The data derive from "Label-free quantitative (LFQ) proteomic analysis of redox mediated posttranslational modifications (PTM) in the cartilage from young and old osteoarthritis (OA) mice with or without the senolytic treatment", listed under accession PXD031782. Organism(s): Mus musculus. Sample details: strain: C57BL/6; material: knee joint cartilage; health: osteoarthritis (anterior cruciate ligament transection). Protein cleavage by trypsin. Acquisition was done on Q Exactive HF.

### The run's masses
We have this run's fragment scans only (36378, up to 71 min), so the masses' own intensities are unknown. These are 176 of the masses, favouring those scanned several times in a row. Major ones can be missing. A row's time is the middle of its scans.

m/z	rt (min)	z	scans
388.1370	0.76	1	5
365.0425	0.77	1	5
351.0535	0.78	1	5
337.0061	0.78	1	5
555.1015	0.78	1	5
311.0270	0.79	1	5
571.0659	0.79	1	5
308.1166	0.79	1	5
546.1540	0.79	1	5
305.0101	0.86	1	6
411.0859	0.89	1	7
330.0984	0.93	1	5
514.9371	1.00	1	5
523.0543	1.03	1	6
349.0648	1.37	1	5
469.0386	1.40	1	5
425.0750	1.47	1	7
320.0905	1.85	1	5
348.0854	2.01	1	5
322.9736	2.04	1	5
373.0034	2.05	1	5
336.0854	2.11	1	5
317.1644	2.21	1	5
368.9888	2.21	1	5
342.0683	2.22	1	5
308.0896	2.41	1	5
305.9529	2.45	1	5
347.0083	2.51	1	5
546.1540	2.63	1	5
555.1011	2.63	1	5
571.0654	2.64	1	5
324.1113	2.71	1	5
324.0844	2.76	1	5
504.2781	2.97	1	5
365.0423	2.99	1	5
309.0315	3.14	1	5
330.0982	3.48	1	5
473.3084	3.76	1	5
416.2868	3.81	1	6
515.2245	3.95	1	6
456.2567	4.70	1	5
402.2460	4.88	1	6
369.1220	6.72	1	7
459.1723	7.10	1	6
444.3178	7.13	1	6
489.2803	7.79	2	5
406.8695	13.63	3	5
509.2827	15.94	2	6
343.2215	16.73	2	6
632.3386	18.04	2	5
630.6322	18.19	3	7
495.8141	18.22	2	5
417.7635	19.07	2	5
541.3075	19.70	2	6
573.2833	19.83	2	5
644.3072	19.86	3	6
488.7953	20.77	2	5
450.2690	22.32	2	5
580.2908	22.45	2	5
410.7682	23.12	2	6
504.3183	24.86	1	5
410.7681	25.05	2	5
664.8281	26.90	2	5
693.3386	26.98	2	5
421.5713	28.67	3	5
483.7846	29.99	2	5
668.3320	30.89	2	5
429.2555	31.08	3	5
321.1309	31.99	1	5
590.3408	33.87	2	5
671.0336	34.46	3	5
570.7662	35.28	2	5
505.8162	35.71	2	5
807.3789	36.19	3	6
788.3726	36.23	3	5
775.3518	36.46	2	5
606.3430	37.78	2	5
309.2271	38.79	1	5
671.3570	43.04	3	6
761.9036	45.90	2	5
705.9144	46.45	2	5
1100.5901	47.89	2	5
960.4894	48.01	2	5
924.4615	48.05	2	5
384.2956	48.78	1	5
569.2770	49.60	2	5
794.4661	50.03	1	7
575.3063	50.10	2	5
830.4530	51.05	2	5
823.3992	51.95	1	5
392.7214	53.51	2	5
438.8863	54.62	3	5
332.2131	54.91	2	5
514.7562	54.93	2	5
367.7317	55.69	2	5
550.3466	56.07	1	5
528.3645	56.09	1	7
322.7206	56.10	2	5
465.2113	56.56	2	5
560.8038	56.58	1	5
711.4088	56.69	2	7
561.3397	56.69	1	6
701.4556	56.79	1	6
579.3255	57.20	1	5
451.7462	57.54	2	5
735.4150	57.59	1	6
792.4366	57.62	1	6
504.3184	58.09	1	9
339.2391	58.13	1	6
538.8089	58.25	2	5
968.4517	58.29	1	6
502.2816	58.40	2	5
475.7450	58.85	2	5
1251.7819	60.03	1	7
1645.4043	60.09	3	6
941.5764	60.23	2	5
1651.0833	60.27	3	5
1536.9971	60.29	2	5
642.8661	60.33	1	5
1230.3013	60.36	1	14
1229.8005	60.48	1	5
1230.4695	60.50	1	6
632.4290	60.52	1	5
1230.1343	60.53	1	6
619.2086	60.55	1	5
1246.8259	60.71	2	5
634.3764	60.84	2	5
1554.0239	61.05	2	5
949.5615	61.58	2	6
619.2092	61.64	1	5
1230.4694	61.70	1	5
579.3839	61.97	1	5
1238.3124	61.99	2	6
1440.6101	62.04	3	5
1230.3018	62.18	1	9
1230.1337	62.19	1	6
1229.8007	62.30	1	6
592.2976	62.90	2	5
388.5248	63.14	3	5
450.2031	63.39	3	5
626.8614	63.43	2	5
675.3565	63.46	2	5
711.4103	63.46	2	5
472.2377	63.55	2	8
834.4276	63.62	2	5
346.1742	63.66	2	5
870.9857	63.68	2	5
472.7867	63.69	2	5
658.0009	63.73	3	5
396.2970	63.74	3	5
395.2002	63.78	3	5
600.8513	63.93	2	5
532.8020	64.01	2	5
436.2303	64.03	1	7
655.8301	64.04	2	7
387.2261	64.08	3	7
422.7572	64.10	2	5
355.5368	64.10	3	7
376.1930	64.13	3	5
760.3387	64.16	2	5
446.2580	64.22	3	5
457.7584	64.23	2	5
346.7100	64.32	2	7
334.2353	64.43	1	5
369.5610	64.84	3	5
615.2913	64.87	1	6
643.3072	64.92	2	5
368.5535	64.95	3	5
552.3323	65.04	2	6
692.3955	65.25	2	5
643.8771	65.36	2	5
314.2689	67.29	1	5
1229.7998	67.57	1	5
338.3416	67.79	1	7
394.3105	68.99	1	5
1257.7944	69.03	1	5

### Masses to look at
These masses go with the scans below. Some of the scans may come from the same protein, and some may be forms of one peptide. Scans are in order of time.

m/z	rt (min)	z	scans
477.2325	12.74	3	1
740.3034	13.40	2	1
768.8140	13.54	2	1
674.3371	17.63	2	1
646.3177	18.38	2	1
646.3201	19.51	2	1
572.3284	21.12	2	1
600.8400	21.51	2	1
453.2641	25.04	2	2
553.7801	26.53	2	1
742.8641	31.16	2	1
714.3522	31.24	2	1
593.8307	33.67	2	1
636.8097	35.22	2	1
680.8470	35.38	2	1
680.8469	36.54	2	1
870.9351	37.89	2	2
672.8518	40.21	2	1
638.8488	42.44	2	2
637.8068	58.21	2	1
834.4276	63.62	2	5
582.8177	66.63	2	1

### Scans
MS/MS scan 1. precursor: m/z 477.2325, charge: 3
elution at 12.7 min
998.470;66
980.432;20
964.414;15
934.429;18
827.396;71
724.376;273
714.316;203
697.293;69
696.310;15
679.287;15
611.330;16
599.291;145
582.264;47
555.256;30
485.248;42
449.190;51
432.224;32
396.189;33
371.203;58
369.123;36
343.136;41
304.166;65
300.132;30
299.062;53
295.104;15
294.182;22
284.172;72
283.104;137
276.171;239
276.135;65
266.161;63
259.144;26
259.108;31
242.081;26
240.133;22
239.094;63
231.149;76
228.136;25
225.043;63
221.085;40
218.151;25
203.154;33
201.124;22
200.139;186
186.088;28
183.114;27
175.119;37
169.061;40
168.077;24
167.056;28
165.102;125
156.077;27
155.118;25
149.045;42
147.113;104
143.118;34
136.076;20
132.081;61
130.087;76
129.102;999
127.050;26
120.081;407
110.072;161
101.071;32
Top hit: [Carbamidomethyl]-VFQGNLDNNSHK (70%); or something unlisted (30%)
Protein: Lactadherin (Mfge8, P21956), if the peptide is right
Labelled peaks: 101.071 -> Imm-Q; 110.072 -> Imm-H; 120.081 -> Imm-F; 129.102 -> a1; 130.087 -> y1-17; 147.113 -> y1; 186.088 -> QG internal; 200.139 -> NL-28 internal; 228.136 -> NL internal; 266.161 -> y2-18; 276.135 -> FQ internal; 276.171 -> a2; 284.172 -> y2; 300.132 -> QGN internal; 304.166 -> b2; 371.203 -> y3; 432.224 -> b3; 485.248 -> y4; 555.256 -> y10-17^2; 582.264 -> y5-17; 599.291 -> y5; 696.310 -> y6-18; 697.293 -> y6-17; 714.316 -> y6; 827.396 -> y7; 998.470 -> y9

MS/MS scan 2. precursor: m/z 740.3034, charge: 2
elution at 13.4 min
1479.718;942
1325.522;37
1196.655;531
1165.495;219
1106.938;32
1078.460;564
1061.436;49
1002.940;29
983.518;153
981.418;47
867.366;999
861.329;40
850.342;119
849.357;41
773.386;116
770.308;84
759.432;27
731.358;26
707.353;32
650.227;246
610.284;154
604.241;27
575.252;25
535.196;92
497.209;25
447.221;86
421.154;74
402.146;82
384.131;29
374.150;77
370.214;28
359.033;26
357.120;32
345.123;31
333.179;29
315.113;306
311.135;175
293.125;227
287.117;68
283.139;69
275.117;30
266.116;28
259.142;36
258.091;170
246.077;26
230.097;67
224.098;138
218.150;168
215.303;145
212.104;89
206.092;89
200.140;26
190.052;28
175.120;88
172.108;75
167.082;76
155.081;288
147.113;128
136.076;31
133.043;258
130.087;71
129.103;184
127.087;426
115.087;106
Top hit: GPC[Carbamidomethyl]SPNPC[Carbamidomethyl]YNDAK (99%)
Protein: Lactadherin (Mfge8, P21956)
Labelled peaks: 127.087 -> a2; 129.103 -> y1-18; 130.087 -> y1-17; 133.043 -> Imm-C(cam); 136.076 -> Imm-Y; 147.113 -> y1; 155.081 -> b2; 200.140 -> y2-18; 212.104 -> PN internal; 218.150 -> y2; 230.097 -> PC[Carbamidomethyl]-28 internal; 258.091 -> PC[Carbamidomethyl] internal; 287.117 -> a3; 315.113 -> b3; 333.179 -> y3; 345.123 -> PC[Carbamidomethyl]S internal; 374.150 -> a4; 384.131 -> b4-18; 402.146 -> b4; 421.154 -> PC[Carbamidomethyl]Y internal; 447.221 -> y4; 535.196 -> NPC[Carbamidomethyl]Y internal; 610.284 -> y5; 650.227 -> PC[Carbamidomethyl]YND internal; 770.308 -> y6; 849.357 -> y7-18; 850.342 -> y7-17; 867.366 -> y7; 981.418 -> y8; 1061.436 -> y9-17; 1078.460 -> y9; 1165.495 -> y10; 1325.522 -> y11

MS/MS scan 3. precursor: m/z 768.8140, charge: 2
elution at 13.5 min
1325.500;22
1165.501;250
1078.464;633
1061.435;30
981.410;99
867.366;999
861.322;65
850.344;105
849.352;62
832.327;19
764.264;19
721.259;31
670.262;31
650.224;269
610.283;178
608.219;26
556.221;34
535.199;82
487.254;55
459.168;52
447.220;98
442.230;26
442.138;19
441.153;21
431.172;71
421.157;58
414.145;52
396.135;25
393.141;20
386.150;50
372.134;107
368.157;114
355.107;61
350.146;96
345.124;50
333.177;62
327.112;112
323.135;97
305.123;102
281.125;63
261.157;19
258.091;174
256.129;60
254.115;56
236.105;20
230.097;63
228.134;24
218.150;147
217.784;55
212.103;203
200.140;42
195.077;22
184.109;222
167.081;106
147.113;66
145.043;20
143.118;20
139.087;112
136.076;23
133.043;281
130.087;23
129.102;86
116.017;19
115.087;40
Relative to scan 2, this peptide measures about 57.02 Da heavier. The peaks in common include scan 2's y2, y3, y4, y5, y7, y8, y9 and y10. Shifted by that mass: scan 2's b2 to 212.103, b3 to 372.134, b4 to 459.168.
Top hit: [Carbamidomethyl]-GPC[Carbamidomethyl]SPNPC[Carbamidomethyl]YNDAK (70%); or something unlisted (30%)
Protein: Lactadherin (Mfge8, P21956), if the peptide is right
Labelled peaks: 129.102 -> y1-18; 130.087 -> y1-17; 133.043 -> Imm-C(cam); 136.076 -> Imm-Y; 147.113 -> y1; 184.109 -> a2; 200.140 -> y2-18; 212.103 -> b2; 218.150 -> y2; 230.097 -> PC[Carbamidomethyl]-28 internal; 258.091 -> PC[Carbamidomethyl] internal; 327.112 -> PC[Carbamidomethyl]S-18 internal; 333.177 -> y3; 345.124 -> PC[Carbamidomethyl]S internal; 372.134 -> b3; 393.141 -> YND internal; 421.157 -> PC[Carbamidomethyl]Y internal; 431.172 -> a4; 441.153 -> b4-18; 447.220 -> y4; 459.168 -> b4; 535.199 -> NPC[Carbamidomethyl]Y internal; 556.221 -> b5; 610.283 -> y5; 650.224 -> PC[Carbamidomethyl]YND internal; 670.262 -> b6; 721.259 -> PC[Carbamidomethyl]YNDA internal; 849.352 -> y7-18; 850.344 -> y7-17; 867.366 -> y7; 981.410 -> y8; 1061.435 -> y9-17; 1078.464 -> y9; 1165.501 -> y10

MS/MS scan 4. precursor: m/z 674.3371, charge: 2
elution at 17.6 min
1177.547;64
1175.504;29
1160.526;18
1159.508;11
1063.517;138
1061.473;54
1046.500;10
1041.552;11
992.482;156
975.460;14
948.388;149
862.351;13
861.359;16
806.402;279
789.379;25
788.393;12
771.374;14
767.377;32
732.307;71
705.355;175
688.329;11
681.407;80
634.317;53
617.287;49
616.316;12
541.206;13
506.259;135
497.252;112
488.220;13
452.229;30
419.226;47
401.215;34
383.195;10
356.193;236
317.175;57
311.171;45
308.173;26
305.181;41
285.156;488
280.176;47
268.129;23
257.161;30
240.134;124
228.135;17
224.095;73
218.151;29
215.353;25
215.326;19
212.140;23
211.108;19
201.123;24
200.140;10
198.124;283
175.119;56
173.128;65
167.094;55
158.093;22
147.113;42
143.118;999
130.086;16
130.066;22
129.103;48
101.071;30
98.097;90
Top hit: [Carbamidomethyl]-INAWTAQSNSAK (70%); or something unlisted (30%)
Protein: Lactadherin (Mfge8, P21956), if the peptide is right
Labelled peaks: 101.071 -> Imm-Q; 129.103 -> y1-18; 130.086 -> y1-17; 143.118 -> a1; 147.113 -> y1; 200.140 -> y2-18; 201.123 -> y2-17; 218.151 -> y2; 257.161 -> a2; 268.129 -> b2-17; 285.156 -> b2; 305.181 -> y3; 356.193 -> b3; 401.215 -> y4-18; 419.226 -> y4; 506.259 -> y5; 617.287 -> y6-17; 634.317 -> y6; 688.329 -> y7-17; 705.355 -> y7; 788.393 -> y8-18; 789.379 -> y8-17; 806.402 -> y8; 975.460 -> y9-17; 992.482 -> y9; 1046.500 -> y10-17; 1063.517 -> y10; 1160.526 -> y11-17

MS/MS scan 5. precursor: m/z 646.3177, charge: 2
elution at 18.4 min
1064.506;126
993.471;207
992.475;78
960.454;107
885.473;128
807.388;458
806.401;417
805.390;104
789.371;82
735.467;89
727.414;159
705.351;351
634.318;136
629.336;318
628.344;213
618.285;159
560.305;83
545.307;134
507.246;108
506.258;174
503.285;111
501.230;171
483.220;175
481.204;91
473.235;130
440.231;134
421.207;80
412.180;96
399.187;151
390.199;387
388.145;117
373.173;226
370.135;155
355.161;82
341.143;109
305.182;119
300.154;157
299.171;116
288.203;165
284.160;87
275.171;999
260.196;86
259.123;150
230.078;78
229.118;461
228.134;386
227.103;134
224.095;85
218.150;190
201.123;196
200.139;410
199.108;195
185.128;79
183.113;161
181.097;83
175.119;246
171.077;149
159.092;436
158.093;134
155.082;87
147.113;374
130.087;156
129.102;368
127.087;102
Top hit: IN[Deamidated]AWTAQSNSAK (80%); or something unlisted (20%)
Protein: Lactadherin (Mfge8, P21956), if the peptide is right
Labelled peaks: 129.102 -> y1-18; 130.087 -> y1-17; 147.113 -> y1; 159.092 -> Imm-W; 200.139 -> y2-18; 201.123 -> a2; 218.150 -> y2; 229.118 -> b2; 300.154 -> b3; 305.182 -> y3; 506.258 -> y5; 634.318 -> y6; 705.351 -> y7; 789.371 -> y8-17; 806.401 -> y8; 992.475 -> y9

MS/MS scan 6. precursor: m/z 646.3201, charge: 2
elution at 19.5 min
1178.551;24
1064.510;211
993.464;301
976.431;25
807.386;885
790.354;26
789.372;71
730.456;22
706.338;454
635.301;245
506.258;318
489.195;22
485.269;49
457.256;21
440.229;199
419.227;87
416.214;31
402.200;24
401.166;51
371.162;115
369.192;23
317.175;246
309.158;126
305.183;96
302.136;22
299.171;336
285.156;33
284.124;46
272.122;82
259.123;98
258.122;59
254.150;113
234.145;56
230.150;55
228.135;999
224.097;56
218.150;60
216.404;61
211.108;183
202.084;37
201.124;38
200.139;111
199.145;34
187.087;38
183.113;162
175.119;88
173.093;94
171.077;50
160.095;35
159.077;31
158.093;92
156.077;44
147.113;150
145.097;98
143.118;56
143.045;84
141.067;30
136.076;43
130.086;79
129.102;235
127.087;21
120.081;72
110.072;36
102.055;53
Top hit: INAWTAQ[Deamidated]SNSAK (99%)
Protein: Lactadherin (Mfge8, P21956)
Labelled peaks: 129.102 -> y1-18; 130.086 -> y1-17; 141.067 -> SA-18 internal; 145.097 -> TA-28 internal; 147.113 -> y1; 159.077 -> SA internal; 173.093 -> TA internal; 200.139 -> a2; 201.124 -> y2-17; 202.084 -> SN internal; 211.108 -> b2-17; 218.150 -> y2; 228.135 -> b2; 258.122 -> AW internal; 284.124 -> TAQ[Deamidated]-18 internal; 299.171 -> b3; 302.136 -> TAQ[Deamidated] internal; 305.183 -> y3; 402.200 -> y4-17; 419.227 -> y4; 506.258 -> y5; 635.301 -> y6; 706.338 -> y7; 789.372 -> y8-18; 790.354 -> y8-17; 807.386 -> y8; 976.431 -> y9-17; 993.464 -> y9; 1064.510 -> y10; 1178.551 -> y11

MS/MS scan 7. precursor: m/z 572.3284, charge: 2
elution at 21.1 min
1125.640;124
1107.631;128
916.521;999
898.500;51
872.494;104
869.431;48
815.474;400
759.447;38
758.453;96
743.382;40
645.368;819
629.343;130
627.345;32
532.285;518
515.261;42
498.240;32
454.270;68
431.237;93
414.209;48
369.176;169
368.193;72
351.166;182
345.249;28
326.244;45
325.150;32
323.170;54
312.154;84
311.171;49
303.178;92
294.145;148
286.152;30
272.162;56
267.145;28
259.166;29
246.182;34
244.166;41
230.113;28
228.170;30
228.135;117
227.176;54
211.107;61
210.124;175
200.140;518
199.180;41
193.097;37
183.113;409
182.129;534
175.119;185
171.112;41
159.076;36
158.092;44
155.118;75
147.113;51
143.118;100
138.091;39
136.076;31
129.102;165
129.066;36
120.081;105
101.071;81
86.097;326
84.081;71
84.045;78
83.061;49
Top hit: QVTGIITQGAR (99%)
Protein: Lactadherin (Mfge8, P21956)
Labelled peaks: 84.045 -> Imm-Q-17; 86.097 -> Imm-L/I; 101.071 -> a1; 129.066 -> GA internal; 143.118 -> GI-28 internal; 158.092 -> y1-17; 159.076 -> TG internal; 171.112 -> GI internal; 175.119 -> y1; 199.180 -> II-28 internal; 200.140 -> a2; 210.124 -> b2-18; 211.107 -> b2-17; 227.176 -> II internal; 228.135 -> b2; 230.113 -> TQ internal; 272.162 -> TGI internal; 286.152 -> y3-17; 303.178 -> y3; 311.171 -> b3-18; 312.154 -> b3-17; 368.193 -> b4-18; 369.176 -> b4-17; 414.209 -> y4-17; 431.237 -> y4; 515.261 -> y5-17; 532.285 -> y5; 645.368 -> y6; 758.453 -> y7; 815.474 -> y8; 898.500 -> b9; 916.521 -> y9

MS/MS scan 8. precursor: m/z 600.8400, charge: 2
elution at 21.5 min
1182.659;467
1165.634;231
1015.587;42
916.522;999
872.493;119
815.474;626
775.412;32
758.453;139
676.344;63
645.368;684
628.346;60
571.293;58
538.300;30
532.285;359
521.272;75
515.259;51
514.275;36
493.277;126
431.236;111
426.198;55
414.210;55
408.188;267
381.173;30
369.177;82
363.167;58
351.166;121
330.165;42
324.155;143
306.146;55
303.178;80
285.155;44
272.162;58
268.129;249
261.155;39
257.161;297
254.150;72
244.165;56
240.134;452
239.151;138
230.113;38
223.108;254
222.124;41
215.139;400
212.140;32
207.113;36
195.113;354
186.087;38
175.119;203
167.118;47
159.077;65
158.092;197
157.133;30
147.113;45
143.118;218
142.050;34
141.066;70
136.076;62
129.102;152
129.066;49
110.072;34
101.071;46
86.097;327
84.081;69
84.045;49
Relative to scan 7, this peptide measures about 57.02 Da heavier. Recurring here: scan 7's y1, y3, y4, y5, y6, y7, y8 and y9. Shifted by that mass: that scan's b2 to 285.155.
Top hit: [Carbamidomethyl]-QVTGIITQGAR (85%); or something unlisted (15%)
Protein: Lactadherin (Mfge8, P21956)
Labelled peaks: 84.045 -> Imm-Q-17; 86.097 -> Imm-L/I; 101.071 -> Imm-Q; 129.066 -> GA internal; 141.066 -> TG-18 internal; 158.092 -> a1; 159.077 -> TG internal; 175.119 -> y1; 186.087 -> b1; 215.139 -> IT internal; 230.113 -> TQ internal; 254.150 -> TGI-18 internal; 257.161 -> a2; 268.129 -> b2-17; 272.162 -> TGI internal; 285.155 -> b2; 303.178 -> y3; 369.177 -> b3-17; 414.210 -> y4-17; 426.198 -> b4-17; 431.236 -> y4; 514.275 -> y5-18; 515.259 -> y5-17; 532.285 -> y5; 538.300 -> b5-18; 628.346 -> y6-17; 645.368 -> y6; 758.453 -> y7; 815.474 -> y8; 916.522 -> y9; 1015.587 -> y10

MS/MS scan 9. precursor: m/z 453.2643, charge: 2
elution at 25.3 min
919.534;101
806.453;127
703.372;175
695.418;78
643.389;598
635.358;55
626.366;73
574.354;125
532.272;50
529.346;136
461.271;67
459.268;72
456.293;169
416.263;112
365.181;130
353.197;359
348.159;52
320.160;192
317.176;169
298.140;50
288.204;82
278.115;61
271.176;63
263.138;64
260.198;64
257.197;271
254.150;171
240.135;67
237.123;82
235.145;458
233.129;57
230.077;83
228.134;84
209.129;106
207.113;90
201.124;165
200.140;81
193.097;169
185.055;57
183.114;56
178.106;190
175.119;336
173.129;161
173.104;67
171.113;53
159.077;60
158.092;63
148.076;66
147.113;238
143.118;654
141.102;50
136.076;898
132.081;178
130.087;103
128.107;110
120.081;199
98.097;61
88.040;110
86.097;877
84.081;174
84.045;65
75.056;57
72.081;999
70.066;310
Top hit: VYNIQIR (99%)
Protein: Lymphocyte cytosolic protein 2 (Lcp2, Q60787)
Labelled peaks: 72.081 -> Imm-V; 84.045 -> Imm-Q-17; 86.097 -> Imm-L/I; 136.076 -> Imm-Y; 158.092 -> y1-17; 175.119 -> y1; 200.140 -> NI-28 internal; 228.134 -> NI internal; 235.145 -> a2; 263.138 -> b2; 271.176 -> y2-17; 278.115 -> YN internal; 288.204 -> y2; 416.263 -> y3; 529.346 -> y4; 626.366 -> y5-17; 643.389 -> y5; 806.453 -> y6

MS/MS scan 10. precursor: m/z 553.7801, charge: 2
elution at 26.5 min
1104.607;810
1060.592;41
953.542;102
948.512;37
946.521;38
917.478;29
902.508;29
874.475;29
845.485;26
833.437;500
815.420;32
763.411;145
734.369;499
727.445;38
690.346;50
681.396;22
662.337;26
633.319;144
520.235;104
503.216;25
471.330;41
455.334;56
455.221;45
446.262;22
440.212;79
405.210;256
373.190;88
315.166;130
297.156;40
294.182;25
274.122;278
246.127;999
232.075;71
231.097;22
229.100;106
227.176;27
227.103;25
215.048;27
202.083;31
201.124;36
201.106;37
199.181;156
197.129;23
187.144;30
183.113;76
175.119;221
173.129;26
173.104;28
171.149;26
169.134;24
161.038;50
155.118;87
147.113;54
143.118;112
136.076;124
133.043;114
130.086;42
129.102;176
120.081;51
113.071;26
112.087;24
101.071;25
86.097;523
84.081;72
Top hit: C[Carbamidomethyl]LVTLDTQ[Deamidated]R (98%)
Protein: Lactadherin (Mfge8, P21956)
Labelled peaks: 86.097 -> Imm-L/I; 112.087 -> Imm-R-17; 133.043 -> a1; 173.129 -> VT-28 internal; 175.119 -> y1; 183.113 -> VT-18 internal; 201.124 -> VT internal; 231.097 -> TQ[Deamidated] internal; 246.127 -> a2; 274.122 -> b2; 373.190 -> b3; 405.210 -> y3; 520.235 -> y4; 633.319 -> y5; 734.369 -> y6; 815.420 -> y7-18; 833.437 -> y7; 946.521 -> y8

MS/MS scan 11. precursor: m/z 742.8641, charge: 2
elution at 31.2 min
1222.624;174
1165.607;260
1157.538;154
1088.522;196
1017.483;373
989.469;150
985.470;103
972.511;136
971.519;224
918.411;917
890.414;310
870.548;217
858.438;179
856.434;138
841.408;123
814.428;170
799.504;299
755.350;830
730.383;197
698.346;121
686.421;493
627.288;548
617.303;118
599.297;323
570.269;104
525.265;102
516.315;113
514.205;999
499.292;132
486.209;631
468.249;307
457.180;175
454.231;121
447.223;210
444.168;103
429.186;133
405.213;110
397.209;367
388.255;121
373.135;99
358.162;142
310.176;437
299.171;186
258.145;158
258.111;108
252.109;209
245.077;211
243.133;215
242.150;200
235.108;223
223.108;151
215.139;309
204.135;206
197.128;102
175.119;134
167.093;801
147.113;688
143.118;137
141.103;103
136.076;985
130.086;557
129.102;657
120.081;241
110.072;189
Top hit: DFGH[Carbamidomethyl]IQYVASYK (65%); or [Carbamidomethyl]-DFGHIQYVASYK (5%); or something unlisted (30%)
Protein: Lactadherin (Mfge8, P21956), if the peptide is right
Labelled peaks for the first candidate: 110.072 -> Imm-H; 120.081 -> Imm-F; 129.102 -> y1-18; 130.086 -> y1-17; 136.076 -> Imm-Y; 147.113 -> y1; 235.108 -> a2; 242.150 -> IQ internal; 252.109 -> GH[Carbamidomethyl] internal; 258.145 -> VAS internal; 310.176 -> y2; 397.209 -> y3; 405.213 -> IQY internal; 468.249 -> y4; 486.209 -> a4; 514.205 -> b4; 599.297 -> a5; 627.288 -> b5; 730.383 -> y6; 755.350 -> b6; 841.408 -> y7-17; 858.438 -> y7; 890.414 -> a7; 918.411 -> b7; 971.519 -> y8; 1017.483 -> b8; 1088.522 -> b9; 1157.538 -> b10-18; 1165.607 -> y9; 1222.624 -> y10

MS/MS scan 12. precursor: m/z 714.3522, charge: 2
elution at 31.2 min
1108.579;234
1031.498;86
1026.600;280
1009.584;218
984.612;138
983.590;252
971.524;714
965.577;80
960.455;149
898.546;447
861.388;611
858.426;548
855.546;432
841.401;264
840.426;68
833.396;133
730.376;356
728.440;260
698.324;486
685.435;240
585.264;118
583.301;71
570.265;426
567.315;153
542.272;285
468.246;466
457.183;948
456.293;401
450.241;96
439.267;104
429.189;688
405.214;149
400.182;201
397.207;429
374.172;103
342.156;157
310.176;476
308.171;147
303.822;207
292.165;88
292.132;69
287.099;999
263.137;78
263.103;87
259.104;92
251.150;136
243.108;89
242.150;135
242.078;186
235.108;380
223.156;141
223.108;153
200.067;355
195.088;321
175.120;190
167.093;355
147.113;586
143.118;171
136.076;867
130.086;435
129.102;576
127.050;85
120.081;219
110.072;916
Top hit: DFGHIQYVASYK (99%)
Protein: Lactadherin (Mfge8, P21956)
Labelled peaks: 110.072 -> Imm-H; 120.081 -> Imm-F; 129.102 -> y1-18; 130.086 -> y1-17; 136.076 -> Imm-Y; 147.113 -> y1; 167.093 -> GH-28 internal; 195.088 -> GH internal; 223.156 -> HI-28 internal; 235.108 -> a2; 242.150 -> IQ internal; 251.150 -> HI internal; 263.103 -> b2; 263.137 -> YV internal; 292.132 -> a3; 292.165 -> y2-18; 308.171 -> GHI internal; 310.176 -> y2; 342.156 -> FGH internal; 397.207 -> y3; 405.214 -> IQY internal; 429.189 -> a4; 450.241 -> y4-18; 457.183 -> b4; 468.246 -> y4; 542.272 -> a5; 567.315 -> y5; 570.265 -> b5; 583.301 -> y10^2; 698.324 -> b6; 730.376 -> y6; 833.396 -> a7; 840.426 -> y7-18; 841.401 -> y7-17; 858.426 -> y7; 861.388 -> b7; 960.455 -> b8; 971.524 -> y8; 1031.498 -> b9; 1108.579 -> y9

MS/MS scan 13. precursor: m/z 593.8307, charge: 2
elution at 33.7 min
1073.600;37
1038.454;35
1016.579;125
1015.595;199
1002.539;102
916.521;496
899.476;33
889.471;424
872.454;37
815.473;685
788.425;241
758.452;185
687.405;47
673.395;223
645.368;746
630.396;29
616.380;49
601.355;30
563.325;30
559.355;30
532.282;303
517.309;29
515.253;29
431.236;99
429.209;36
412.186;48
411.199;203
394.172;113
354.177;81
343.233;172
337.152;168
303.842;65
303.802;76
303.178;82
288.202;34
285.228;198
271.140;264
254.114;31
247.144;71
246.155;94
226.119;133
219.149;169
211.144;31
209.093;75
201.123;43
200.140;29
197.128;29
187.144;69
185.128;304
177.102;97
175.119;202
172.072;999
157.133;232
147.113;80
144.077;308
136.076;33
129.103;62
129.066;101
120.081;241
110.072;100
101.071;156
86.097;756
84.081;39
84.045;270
Relative to scan 8, this peptide measures about 14.02 Da lighter. The peaks in common include scan 8's y3, y4, y5, y6, y7, y8, y9 and y10. Shifted by that mass: that scan's b1 to 172.072, b2 to 271.140.
Top hit: [Carbamyl]-QVTGIITQGAR (90%)
Protein: Lactadherin (Mfge8, P21956)
Labelled peaks: 84.045 -> Imm-Q-17; 86.097 -> Imm-L/I; 101.071 -> Imm-Q; 129.066 -> GA internal; 144.077 -> a1; 172.072 -> b1; 175.119 -> y1; 201.123 -> VT internal; 246.155 -> y2; 254.114 -> b2-17; 271.140 -> b2; 303.178 -> y3; 354.177 -> b3-18; 411.199 -> b4-18; 412.186 -> b4-17; 429.209 -> b4; 431.236 -> y4; 515.253 -> y5-17; 532.282 -> y5; 645.368 -> y6; 758.452 -> y7; 815.473 -> y8; 916.521 -> y9; 1015.595 -> y10

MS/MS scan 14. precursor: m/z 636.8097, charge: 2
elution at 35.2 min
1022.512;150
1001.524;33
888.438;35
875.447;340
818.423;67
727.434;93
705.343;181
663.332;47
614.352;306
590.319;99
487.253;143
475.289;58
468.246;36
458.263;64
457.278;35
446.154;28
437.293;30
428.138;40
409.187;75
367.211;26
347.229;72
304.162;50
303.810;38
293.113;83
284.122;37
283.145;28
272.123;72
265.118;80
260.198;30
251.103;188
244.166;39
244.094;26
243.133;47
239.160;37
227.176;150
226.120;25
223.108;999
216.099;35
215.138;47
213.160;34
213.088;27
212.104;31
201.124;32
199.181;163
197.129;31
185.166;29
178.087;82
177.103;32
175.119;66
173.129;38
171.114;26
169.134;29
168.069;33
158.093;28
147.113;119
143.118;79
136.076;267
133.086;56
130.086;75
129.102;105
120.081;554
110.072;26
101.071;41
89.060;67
Top hit: SYFGLDDQSIK (99%)
Protein: Interferon gamma inducible protein 47 (Ifi47, Q99M59)
Labelled peaks: 101.071 -> Imm-Q; 120.081 -> Imm-F; 129.102 -> y1-18; 130.086 -> y1-17; 136.076 -> Imm-Y; 143.118 -> GL-28 internal; 147.113 -> y1; 171.114 -> GL internal; 173.129 -> SI-28 internal; 201.124 -> SI internal; 216.099 -> QS internal; 223.108 -> a2; 244.094 -> DQ internal; 251.103 -> b2; 260.198 -> y2; 347.229 -> y3; 446.154 -> DDQS internal; 457.278 -> y4-18; 458.263 -> y4-17; 475.289 -> y4; 590.319 -> y5; 705.343 -> y6; 818.423 -> y7; 875.447 -> y8; 1022.512 -> y9

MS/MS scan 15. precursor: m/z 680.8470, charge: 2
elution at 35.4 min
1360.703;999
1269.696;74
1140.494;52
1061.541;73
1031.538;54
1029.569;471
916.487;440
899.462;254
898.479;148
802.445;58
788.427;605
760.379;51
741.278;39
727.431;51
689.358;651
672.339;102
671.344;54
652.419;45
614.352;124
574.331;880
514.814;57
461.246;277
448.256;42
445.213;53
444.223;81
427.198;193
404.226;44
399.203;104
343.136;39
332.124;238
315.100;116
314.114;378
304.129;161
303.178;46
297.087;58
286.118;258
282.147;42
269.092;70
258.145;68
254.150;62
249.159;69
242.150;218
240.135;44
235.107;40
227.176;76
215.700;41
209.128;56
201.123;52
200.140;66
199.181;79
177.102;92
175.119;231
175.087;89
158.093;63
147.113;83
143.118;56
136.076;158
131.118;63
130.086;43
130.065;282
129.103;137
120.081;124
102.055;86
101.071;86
Top hit: EW[Oxidation]LQVDLGTQR (75%); or something unlisted (25%)
Protein: Lactadherin (Mfge8, P21956), if the peptide is right
Labelled peaks: 101.071 -> Imm-Q; 102.055 -> a1; 158.093 -> y1-17; 175.119 -> y1; 242.150 -> LQ internal; 303.178 -> y2; 304.129 -> a2; 314.114 -> b2-18; 332.124 -> b2; 404.226 -> y3; 427.198 -> b3-18; 444.223 -> y4-17; 445.213 -> b3; 461.246 -> y4; 574.331 -> y5; 671.344 -> y6-18; 672.339 -> b5; 689.358 -> y6; 788.427 -> y7; 898.479 -> y8-18; 899.462 -> y8-17; 916.487 -> y8; 1029.569 -> y9

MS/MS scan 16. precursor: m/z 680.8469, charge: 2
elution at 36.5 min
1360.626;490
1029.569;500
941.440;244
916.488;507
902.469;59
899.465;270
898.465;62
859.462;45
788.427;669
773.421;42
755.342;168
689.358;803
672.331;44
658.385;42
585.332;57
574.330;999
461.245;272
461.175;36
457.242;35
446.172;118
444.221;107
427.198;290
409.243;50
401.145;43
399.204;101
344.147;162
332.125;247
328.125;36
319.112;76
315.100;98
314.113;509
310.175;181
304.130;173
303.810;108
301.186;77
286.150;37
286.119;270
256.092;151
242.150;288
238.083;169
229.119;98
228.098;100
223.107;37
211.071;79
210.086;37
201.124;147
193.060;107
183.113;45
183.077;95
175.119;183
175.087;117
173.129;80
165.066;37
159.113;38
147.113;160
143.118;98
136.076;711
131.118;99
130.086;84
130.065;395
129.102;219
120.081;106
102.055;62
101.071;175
Top hit: EW[Oxidation]LQVDLGTQR (75%); or something unlisted (25%)
Protein: Lactadherin (Mfge8, P21956), if the peptide is right
Labelled peaks: 101.071 -> Imm-Q; 102.055 -> a1; 175.119 -> y1; 201.124 -> DL-28 internal; 229.119 -> DL internal; 242.150 -> LQ internal; 286.150 -> y2-17; 304.130 -> a2; 314.113 -> b2-18; 332.125 -> b2; 427.198 -> b3-18; 444.221 -> y4-17; 461.245 -> y4; 574.330 -> y5; 672.331 -> b5; 689.358 -> y6; 788.427 -> y7; 898.465 -> y8-18; 899.465 -> y8-17; 916.488 -> y8; 1029.569 -> y9

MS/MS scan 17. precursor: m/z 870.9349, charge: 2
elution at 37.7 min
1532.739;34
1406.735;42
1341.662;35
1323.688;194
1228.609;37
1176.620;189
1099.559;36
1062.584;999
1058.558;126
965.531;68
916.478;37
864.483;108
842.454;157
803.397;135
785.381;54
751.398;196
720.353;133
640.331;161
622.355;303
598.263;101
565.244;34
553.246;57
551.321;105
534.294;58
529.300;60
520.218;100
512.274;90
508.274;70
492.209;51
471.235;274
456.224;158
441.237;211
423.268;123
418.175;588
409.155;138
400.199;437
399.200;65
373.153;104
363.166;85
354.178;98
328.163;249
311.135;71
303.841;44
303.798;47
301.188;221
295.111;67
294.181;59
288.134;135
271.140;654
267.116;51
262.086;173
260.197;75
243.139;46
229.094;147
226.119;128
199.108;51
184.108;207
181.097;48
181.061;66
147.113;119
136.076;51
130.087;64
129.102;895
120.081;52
Top hit: [Carbamidomethyl]-VNM[Oxidation]FNPTLEAQYIK (75%); or something unlisted (25%)
Protein: Lactadherin (Mfge8, P21956), if the peptide is right
Labelled peaks: 120.081 -> Imm-F; 129.102 -> a1; 130.087 -> y1-17; 136.076 -> Imm-Y; 147.113 -> y1; 181.097 -> PT-18 internal; 199.108 -> PT internal; 260.197 -> y2; 262.086 -> NM[Oxidation] internal; 267.116 -> M[Oxidation]F-28 internal; 271.140 -> b2; 295.111 -> M[Oxidation]F internal; 354.178 -> b3-64; 363.166 -> AQY internal; 409.155 -> NM[Oxidation]F internal; 418.175 -> b3; 441.237 -> PTLE internal; 492.209 -> EAQY internal; 512.274 -> PTLEA internal; 534.294 -> y4-17; 551.321 -> y4; 565.244 -> b4; 622.355 -> y5; 640.331 -> PTLEAQ internal; 751.398 -> y6; 864.483 -> y7; 965.531 -> y8; 1062.584 -> y9; 1176.620 -> y10; 1323.688 -> y11; 1406.735 -> y12-64

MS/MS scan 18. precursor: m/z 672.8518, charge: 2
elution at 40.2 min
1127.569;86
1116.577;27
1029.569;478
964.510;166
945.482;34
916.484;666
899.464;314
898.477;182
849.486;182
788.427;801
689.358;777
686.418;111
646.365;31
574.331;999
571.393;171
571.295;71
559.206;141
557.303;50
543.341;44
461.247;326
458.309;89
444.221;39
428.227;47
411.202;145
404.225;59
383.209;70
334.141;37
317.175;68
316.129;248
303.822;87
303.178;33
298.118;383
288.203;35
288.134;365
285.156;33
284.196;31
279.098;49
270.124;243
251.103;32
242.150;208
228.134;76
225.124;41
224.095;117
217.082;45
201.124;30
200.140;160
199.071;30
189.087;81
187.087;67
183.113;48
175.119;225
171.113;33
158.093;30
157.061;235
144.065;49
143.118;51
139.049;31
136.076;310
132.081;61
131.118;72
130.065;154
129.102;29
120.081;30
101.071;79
Top hit: EWLQVDLGTQR (99%)
Protein: Lactadherin (Mfge8, P21956)
Labelled peaks: 101.071 -> Imm-Q; 143.118 -> LG-28 internal; 158.093 -> y1-17; 171.113 -> LG internal; 175.119 -> y1; 200.140 -> QV-28 internal; 228.134 -> QV internal; 242.150 -> LQ internal; 288.134 -> a2; 298.118 -> b2-18; 303.178 -> y2; 316.129 -> b2; 404.225 -> y3; 411.202 -> b3-18; 428.227 -> WLQ internal; 444.221 -> y4-17; 461.247 -> y4; 557.303 -> y5-17; 574.331 -> y5; 689.358 -> y6; 788.427 -> y7; 898.477 -> y8-18; 899.464 -> y8-17; 916.484 -> y8; 1029.569 -> y9
Likely co-fragmented peptide: DTYDYDIAVLR [z=2] - 217.082 -> b2; 288.203 -> y2; 458.309 -> y4; 571.393 -> y5; 686.418 -> y6; 849.486 -> y7; 964.510 -> y8; 1127.569 -> y9

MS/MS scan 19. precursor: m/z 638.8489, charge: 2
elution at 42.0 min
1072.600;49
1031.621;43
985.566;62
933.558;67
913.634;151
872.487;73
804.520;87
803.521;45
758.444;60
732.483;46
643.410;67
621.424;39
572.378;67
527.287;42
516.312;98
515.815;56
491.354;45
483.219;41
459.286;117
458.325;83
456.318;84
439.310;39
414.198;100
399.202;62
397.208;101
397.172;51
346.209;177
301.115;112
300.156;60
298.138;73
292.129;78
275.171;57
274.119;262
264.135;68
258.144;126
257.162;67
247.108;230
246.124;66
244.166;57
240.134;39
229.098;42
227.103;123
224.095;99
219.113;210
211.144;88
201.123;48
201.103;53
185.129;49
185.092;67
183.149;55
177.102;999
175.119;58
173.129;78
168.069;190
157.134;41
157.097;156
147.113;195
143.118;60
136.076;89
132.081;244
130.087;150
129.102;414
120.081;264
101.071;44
Top hit: [Carbamidomethyl]-FSLNDALLAQK (90%)
Protein: Interferon gamma inducible protein 47 (Ifi47, Q99M59)
Labelled peaks: 101.071 -> Imm-Q; 120.081 -> Imm-F; 129.102 -> y1-18; 130.087 -> y1-17; 147.113 -> y1; 157.134 -> AL-28 internal; 173.129 -> SL-28 internal; 177.102 -> a1; 185.129 -> AL internal; 201.123 -> SL internal; 257.162 -> y2-18; 258.144 -> y2-17; 264.135 -> a2; 274.119 -> b2-18; 275.171 -> y2; 292.129 -> b2; 300.156 -> DAL internal; 301.115 -> NDA internal; 346.209 -> y3; 414.198 -> LNDA internal; 572.378 -> y5; 643.410 -> y6; 758.444 -> y7; 872.487 -> y8; 985.566 -> y9; 1072.600 -> y10

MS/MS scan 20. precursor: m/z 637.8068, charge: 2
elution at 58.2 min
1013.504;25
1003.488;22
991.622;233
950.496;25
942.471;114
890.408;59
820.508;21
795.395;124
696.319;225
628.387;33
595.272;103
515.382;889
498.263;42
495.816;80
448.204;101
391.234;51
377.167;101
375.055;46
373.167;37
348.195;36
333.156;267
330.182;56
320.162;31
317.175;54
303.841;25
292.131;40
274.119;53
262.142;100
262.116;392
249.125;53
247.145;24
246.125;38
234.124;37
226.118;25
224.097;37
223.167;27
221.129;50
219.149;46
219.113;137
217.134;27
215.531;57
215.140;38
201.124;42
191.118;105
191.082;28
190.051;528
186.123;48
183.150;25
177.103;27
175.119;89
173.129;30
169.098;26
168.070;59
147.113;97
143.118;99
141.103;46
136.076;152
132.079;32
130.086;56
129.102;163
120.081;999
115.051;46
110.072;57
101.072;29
Top hit: [Carbamyl]-AFAFVTFADDK (85%); or something unlisted (15%)
Protein: TAR DNA-binding protein 43 (Tardbp, Q921F2)
Labelled peaks: 115.051 -> b1; 120.081 -> Imm-F; 129.102 -> y1-18; 130.086 -> y1-17; 147.113 -> y1; 173.129 -> VT-28 internal; 191.118 -> FA-28 internal; 201.124 -> VT internal; 219.113 -> FA internal; 219.149 -> FV-28 internal; 221.129 -> TF-28 internal; 234.124 -> a2; 247.145 -> FV internal; 249.125 -> TF internal; 262.116 -> b2; 262.142 -> y2; 320.162 -> TFA internal; 330.182 -> FVT-18 internal; 333.156 -> b3; 348.195 -> FVT internal; 377.167 -> y3; 448.204 -> y4; 595.272 -> y5; 696.319 -> y6; 795.395 -> y7; 942.471 -> y8; 1013.504 -> y9

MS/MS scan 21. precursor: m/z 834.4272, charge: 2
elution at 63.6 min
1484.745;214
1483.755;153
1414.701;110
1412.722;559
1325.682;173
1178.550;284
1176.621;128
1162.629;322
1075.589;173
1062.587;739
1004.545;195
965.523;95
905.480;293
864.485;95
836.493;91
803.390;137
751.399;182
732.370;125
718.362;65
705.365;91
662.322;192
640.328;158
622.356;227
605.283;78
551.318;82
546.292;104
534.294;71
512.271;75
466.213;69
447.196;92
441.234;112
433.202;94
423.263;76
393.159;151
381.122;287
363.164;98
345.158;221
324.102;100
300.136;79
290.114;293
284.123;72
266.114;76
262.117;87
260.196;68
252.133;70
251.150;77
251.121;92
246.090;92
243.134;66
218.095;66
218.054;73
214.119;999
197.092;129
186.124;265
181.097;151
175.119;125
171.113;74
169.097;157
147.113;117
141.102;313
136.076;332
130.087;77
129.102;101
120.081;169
Top hit: VNMFNPTLEAQYIK (99%)
Protein: Lactadherin (Mfge8, P21956)
Labelled peaks: 120.081 -> Imm-F; 129.102 -> y1-18; 130.087 -> y1-17; 136.076 -> Imm-Y; 147.113 -> y1; 186.124 -> a2; 197.092 -> b2-17; 214.119 -> b2; 260.196 -> y2; 345.158 -> b3; 363.164 -> AQY internal; 393.159 -> NMF internal; 423.263 -> y3; 441.234 -> PTLE internal; 512.271 -> PTLEA internal; 534.294 -> y4-17; 551.318 -> y4; 622.356 -> y5; 640.328 -> PTLEAQ internal; 751.399 -> y6; 864.485 -> y7; 965.523 -> y8; 1062.587 -> y9; 1176.621 -> y10

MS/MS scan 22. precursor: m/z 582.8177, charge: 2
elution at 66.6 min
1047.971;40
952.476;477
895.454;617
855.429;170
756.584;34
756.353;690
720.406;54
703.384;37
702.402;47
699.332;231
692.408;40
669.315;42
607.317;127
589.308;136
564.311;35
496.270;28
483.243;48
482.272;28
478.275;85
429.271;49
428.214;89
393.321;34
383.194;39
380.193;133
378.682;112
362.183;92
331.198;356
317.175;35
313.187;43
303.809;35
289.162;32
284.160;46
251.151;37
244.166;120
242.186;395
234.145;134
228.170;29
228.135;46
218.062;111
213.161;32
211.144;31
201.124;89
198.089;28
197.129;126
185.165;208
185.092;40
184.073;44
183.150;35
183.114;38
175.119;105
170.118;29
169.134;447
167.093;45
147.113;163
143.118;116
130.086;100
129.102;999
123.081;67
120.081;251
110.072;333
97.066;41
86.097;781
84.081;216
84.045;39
Top hit: VLPVSWH[Carbamidomethyl]NR (90%)
Protein: Lactadherin (Mfge8, P21956)
Labelled peaks: 86.097 -> Imm-L/I; 110.072 -> Imm-H; 175.119 -> y1; 185.165 -> a2; 213.161 -> b2; 284.160 -> PVS internal; 289.162 -> y2; 378.682 -> y5^2; 428.214 -> y6^2; 483.243 -> y3; 669.315 -> y4; 756.353 -> y5; 855.429 -> y6; 952.476 -> y7

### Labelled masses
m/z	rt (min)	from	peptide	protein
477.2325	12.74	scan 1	[Carbamidomethyl]-VFQGNLDNNSHK (uncertain)	Mfge8, if the peptide is right
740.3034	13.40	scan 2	GPC[Carbamidomethyl]SPNPC[Carbamidomethyl]YNDAK	Mfge8
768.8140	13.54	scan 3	[Carbamidomethyl]-GPC[Carbamidomethyl]SPNPC[Carbamidomethyl]YNDAK (uncertain)	Mfge8, if the peptide is right
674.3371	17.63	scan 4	[Carbamidomethyl]-INAWTAQSNSAK (uncertain)	Mfge8, if the peptide is right
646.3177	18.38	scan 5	IN[Deamidated]AWTAQSNSAK (uncertain)	Mfge8, if the peptide is right
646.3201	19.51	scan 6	INAWTAQ[Deamidated]SNSAK	Mfge8
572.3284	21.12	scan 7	QVTGIITQGAR	Mfge8
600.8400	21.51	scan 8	[Carbamidomethyl]-QVTGIITQGAR	Mfge8
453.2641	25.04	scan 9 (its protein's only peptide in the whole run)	VYNIQIR	Lcp2 (rests on one peptide)
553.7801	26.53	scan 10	C[Carbamidomethyl]LVTLDTQ[Deamidated]R	Mfge8
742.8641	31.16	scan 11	DFGH[Carbamidomethyl]IQYVASYK (uncertain)	Mfge8, if the peptide is right
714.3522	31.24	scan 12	DFGHIQYVASYK	Mfge8
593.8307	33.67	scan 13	[Carbamyl]-QVTGIITQGAR	Mfge8
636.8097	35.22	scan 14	SYFGLDDQSIK	Ifi47
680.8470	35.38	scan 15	EW[Oxidation]LQVDLGTQR (uncertain)	Mfge8, if the peptide is right
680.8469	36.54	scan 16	EW[Oxidation]LQVDLGTQR (uncertain)	Mfge8, if the peptide is right
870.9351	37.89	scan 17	[Carbamidomethyl]-VNM[Oxidation]FNPTLEAQYIK (uncertain)	Mfge8, if the peptide is right
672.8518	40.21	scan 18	EWLQVDLGTQR	Mfge8
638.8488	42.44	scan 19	[Carbamidomethyl]-FSLNDALLAQK	Ifi47
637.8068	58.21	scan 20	[Carbamyl]-AFAFVTFADDK	Tardbp
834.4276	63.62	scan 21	VNMFNPTLEAQYIK	Mfge8
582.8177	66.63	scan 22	VLPVSWH[Carbamidomethyl]NR	Mfge8

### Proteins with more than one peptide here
- Scans 2, 6, 7, 8, 10, 12, 13, 18, 21 and 22: 8 peptides of Lactadherin (Mfge8, P21956). These scans cover residues 66-87, 271-284, 353-398 and 445-453 of its 463 residues. Scans 1, 3, 4, 5, 11, 15, 16 and 17 may belong here too.
- Scans 14 and 19: 2 peptides of Interferon gamma inducible protein 47 (Ifi47, Q99M59). These scans cover residues 165-175 and 323-333 of its 420 residues.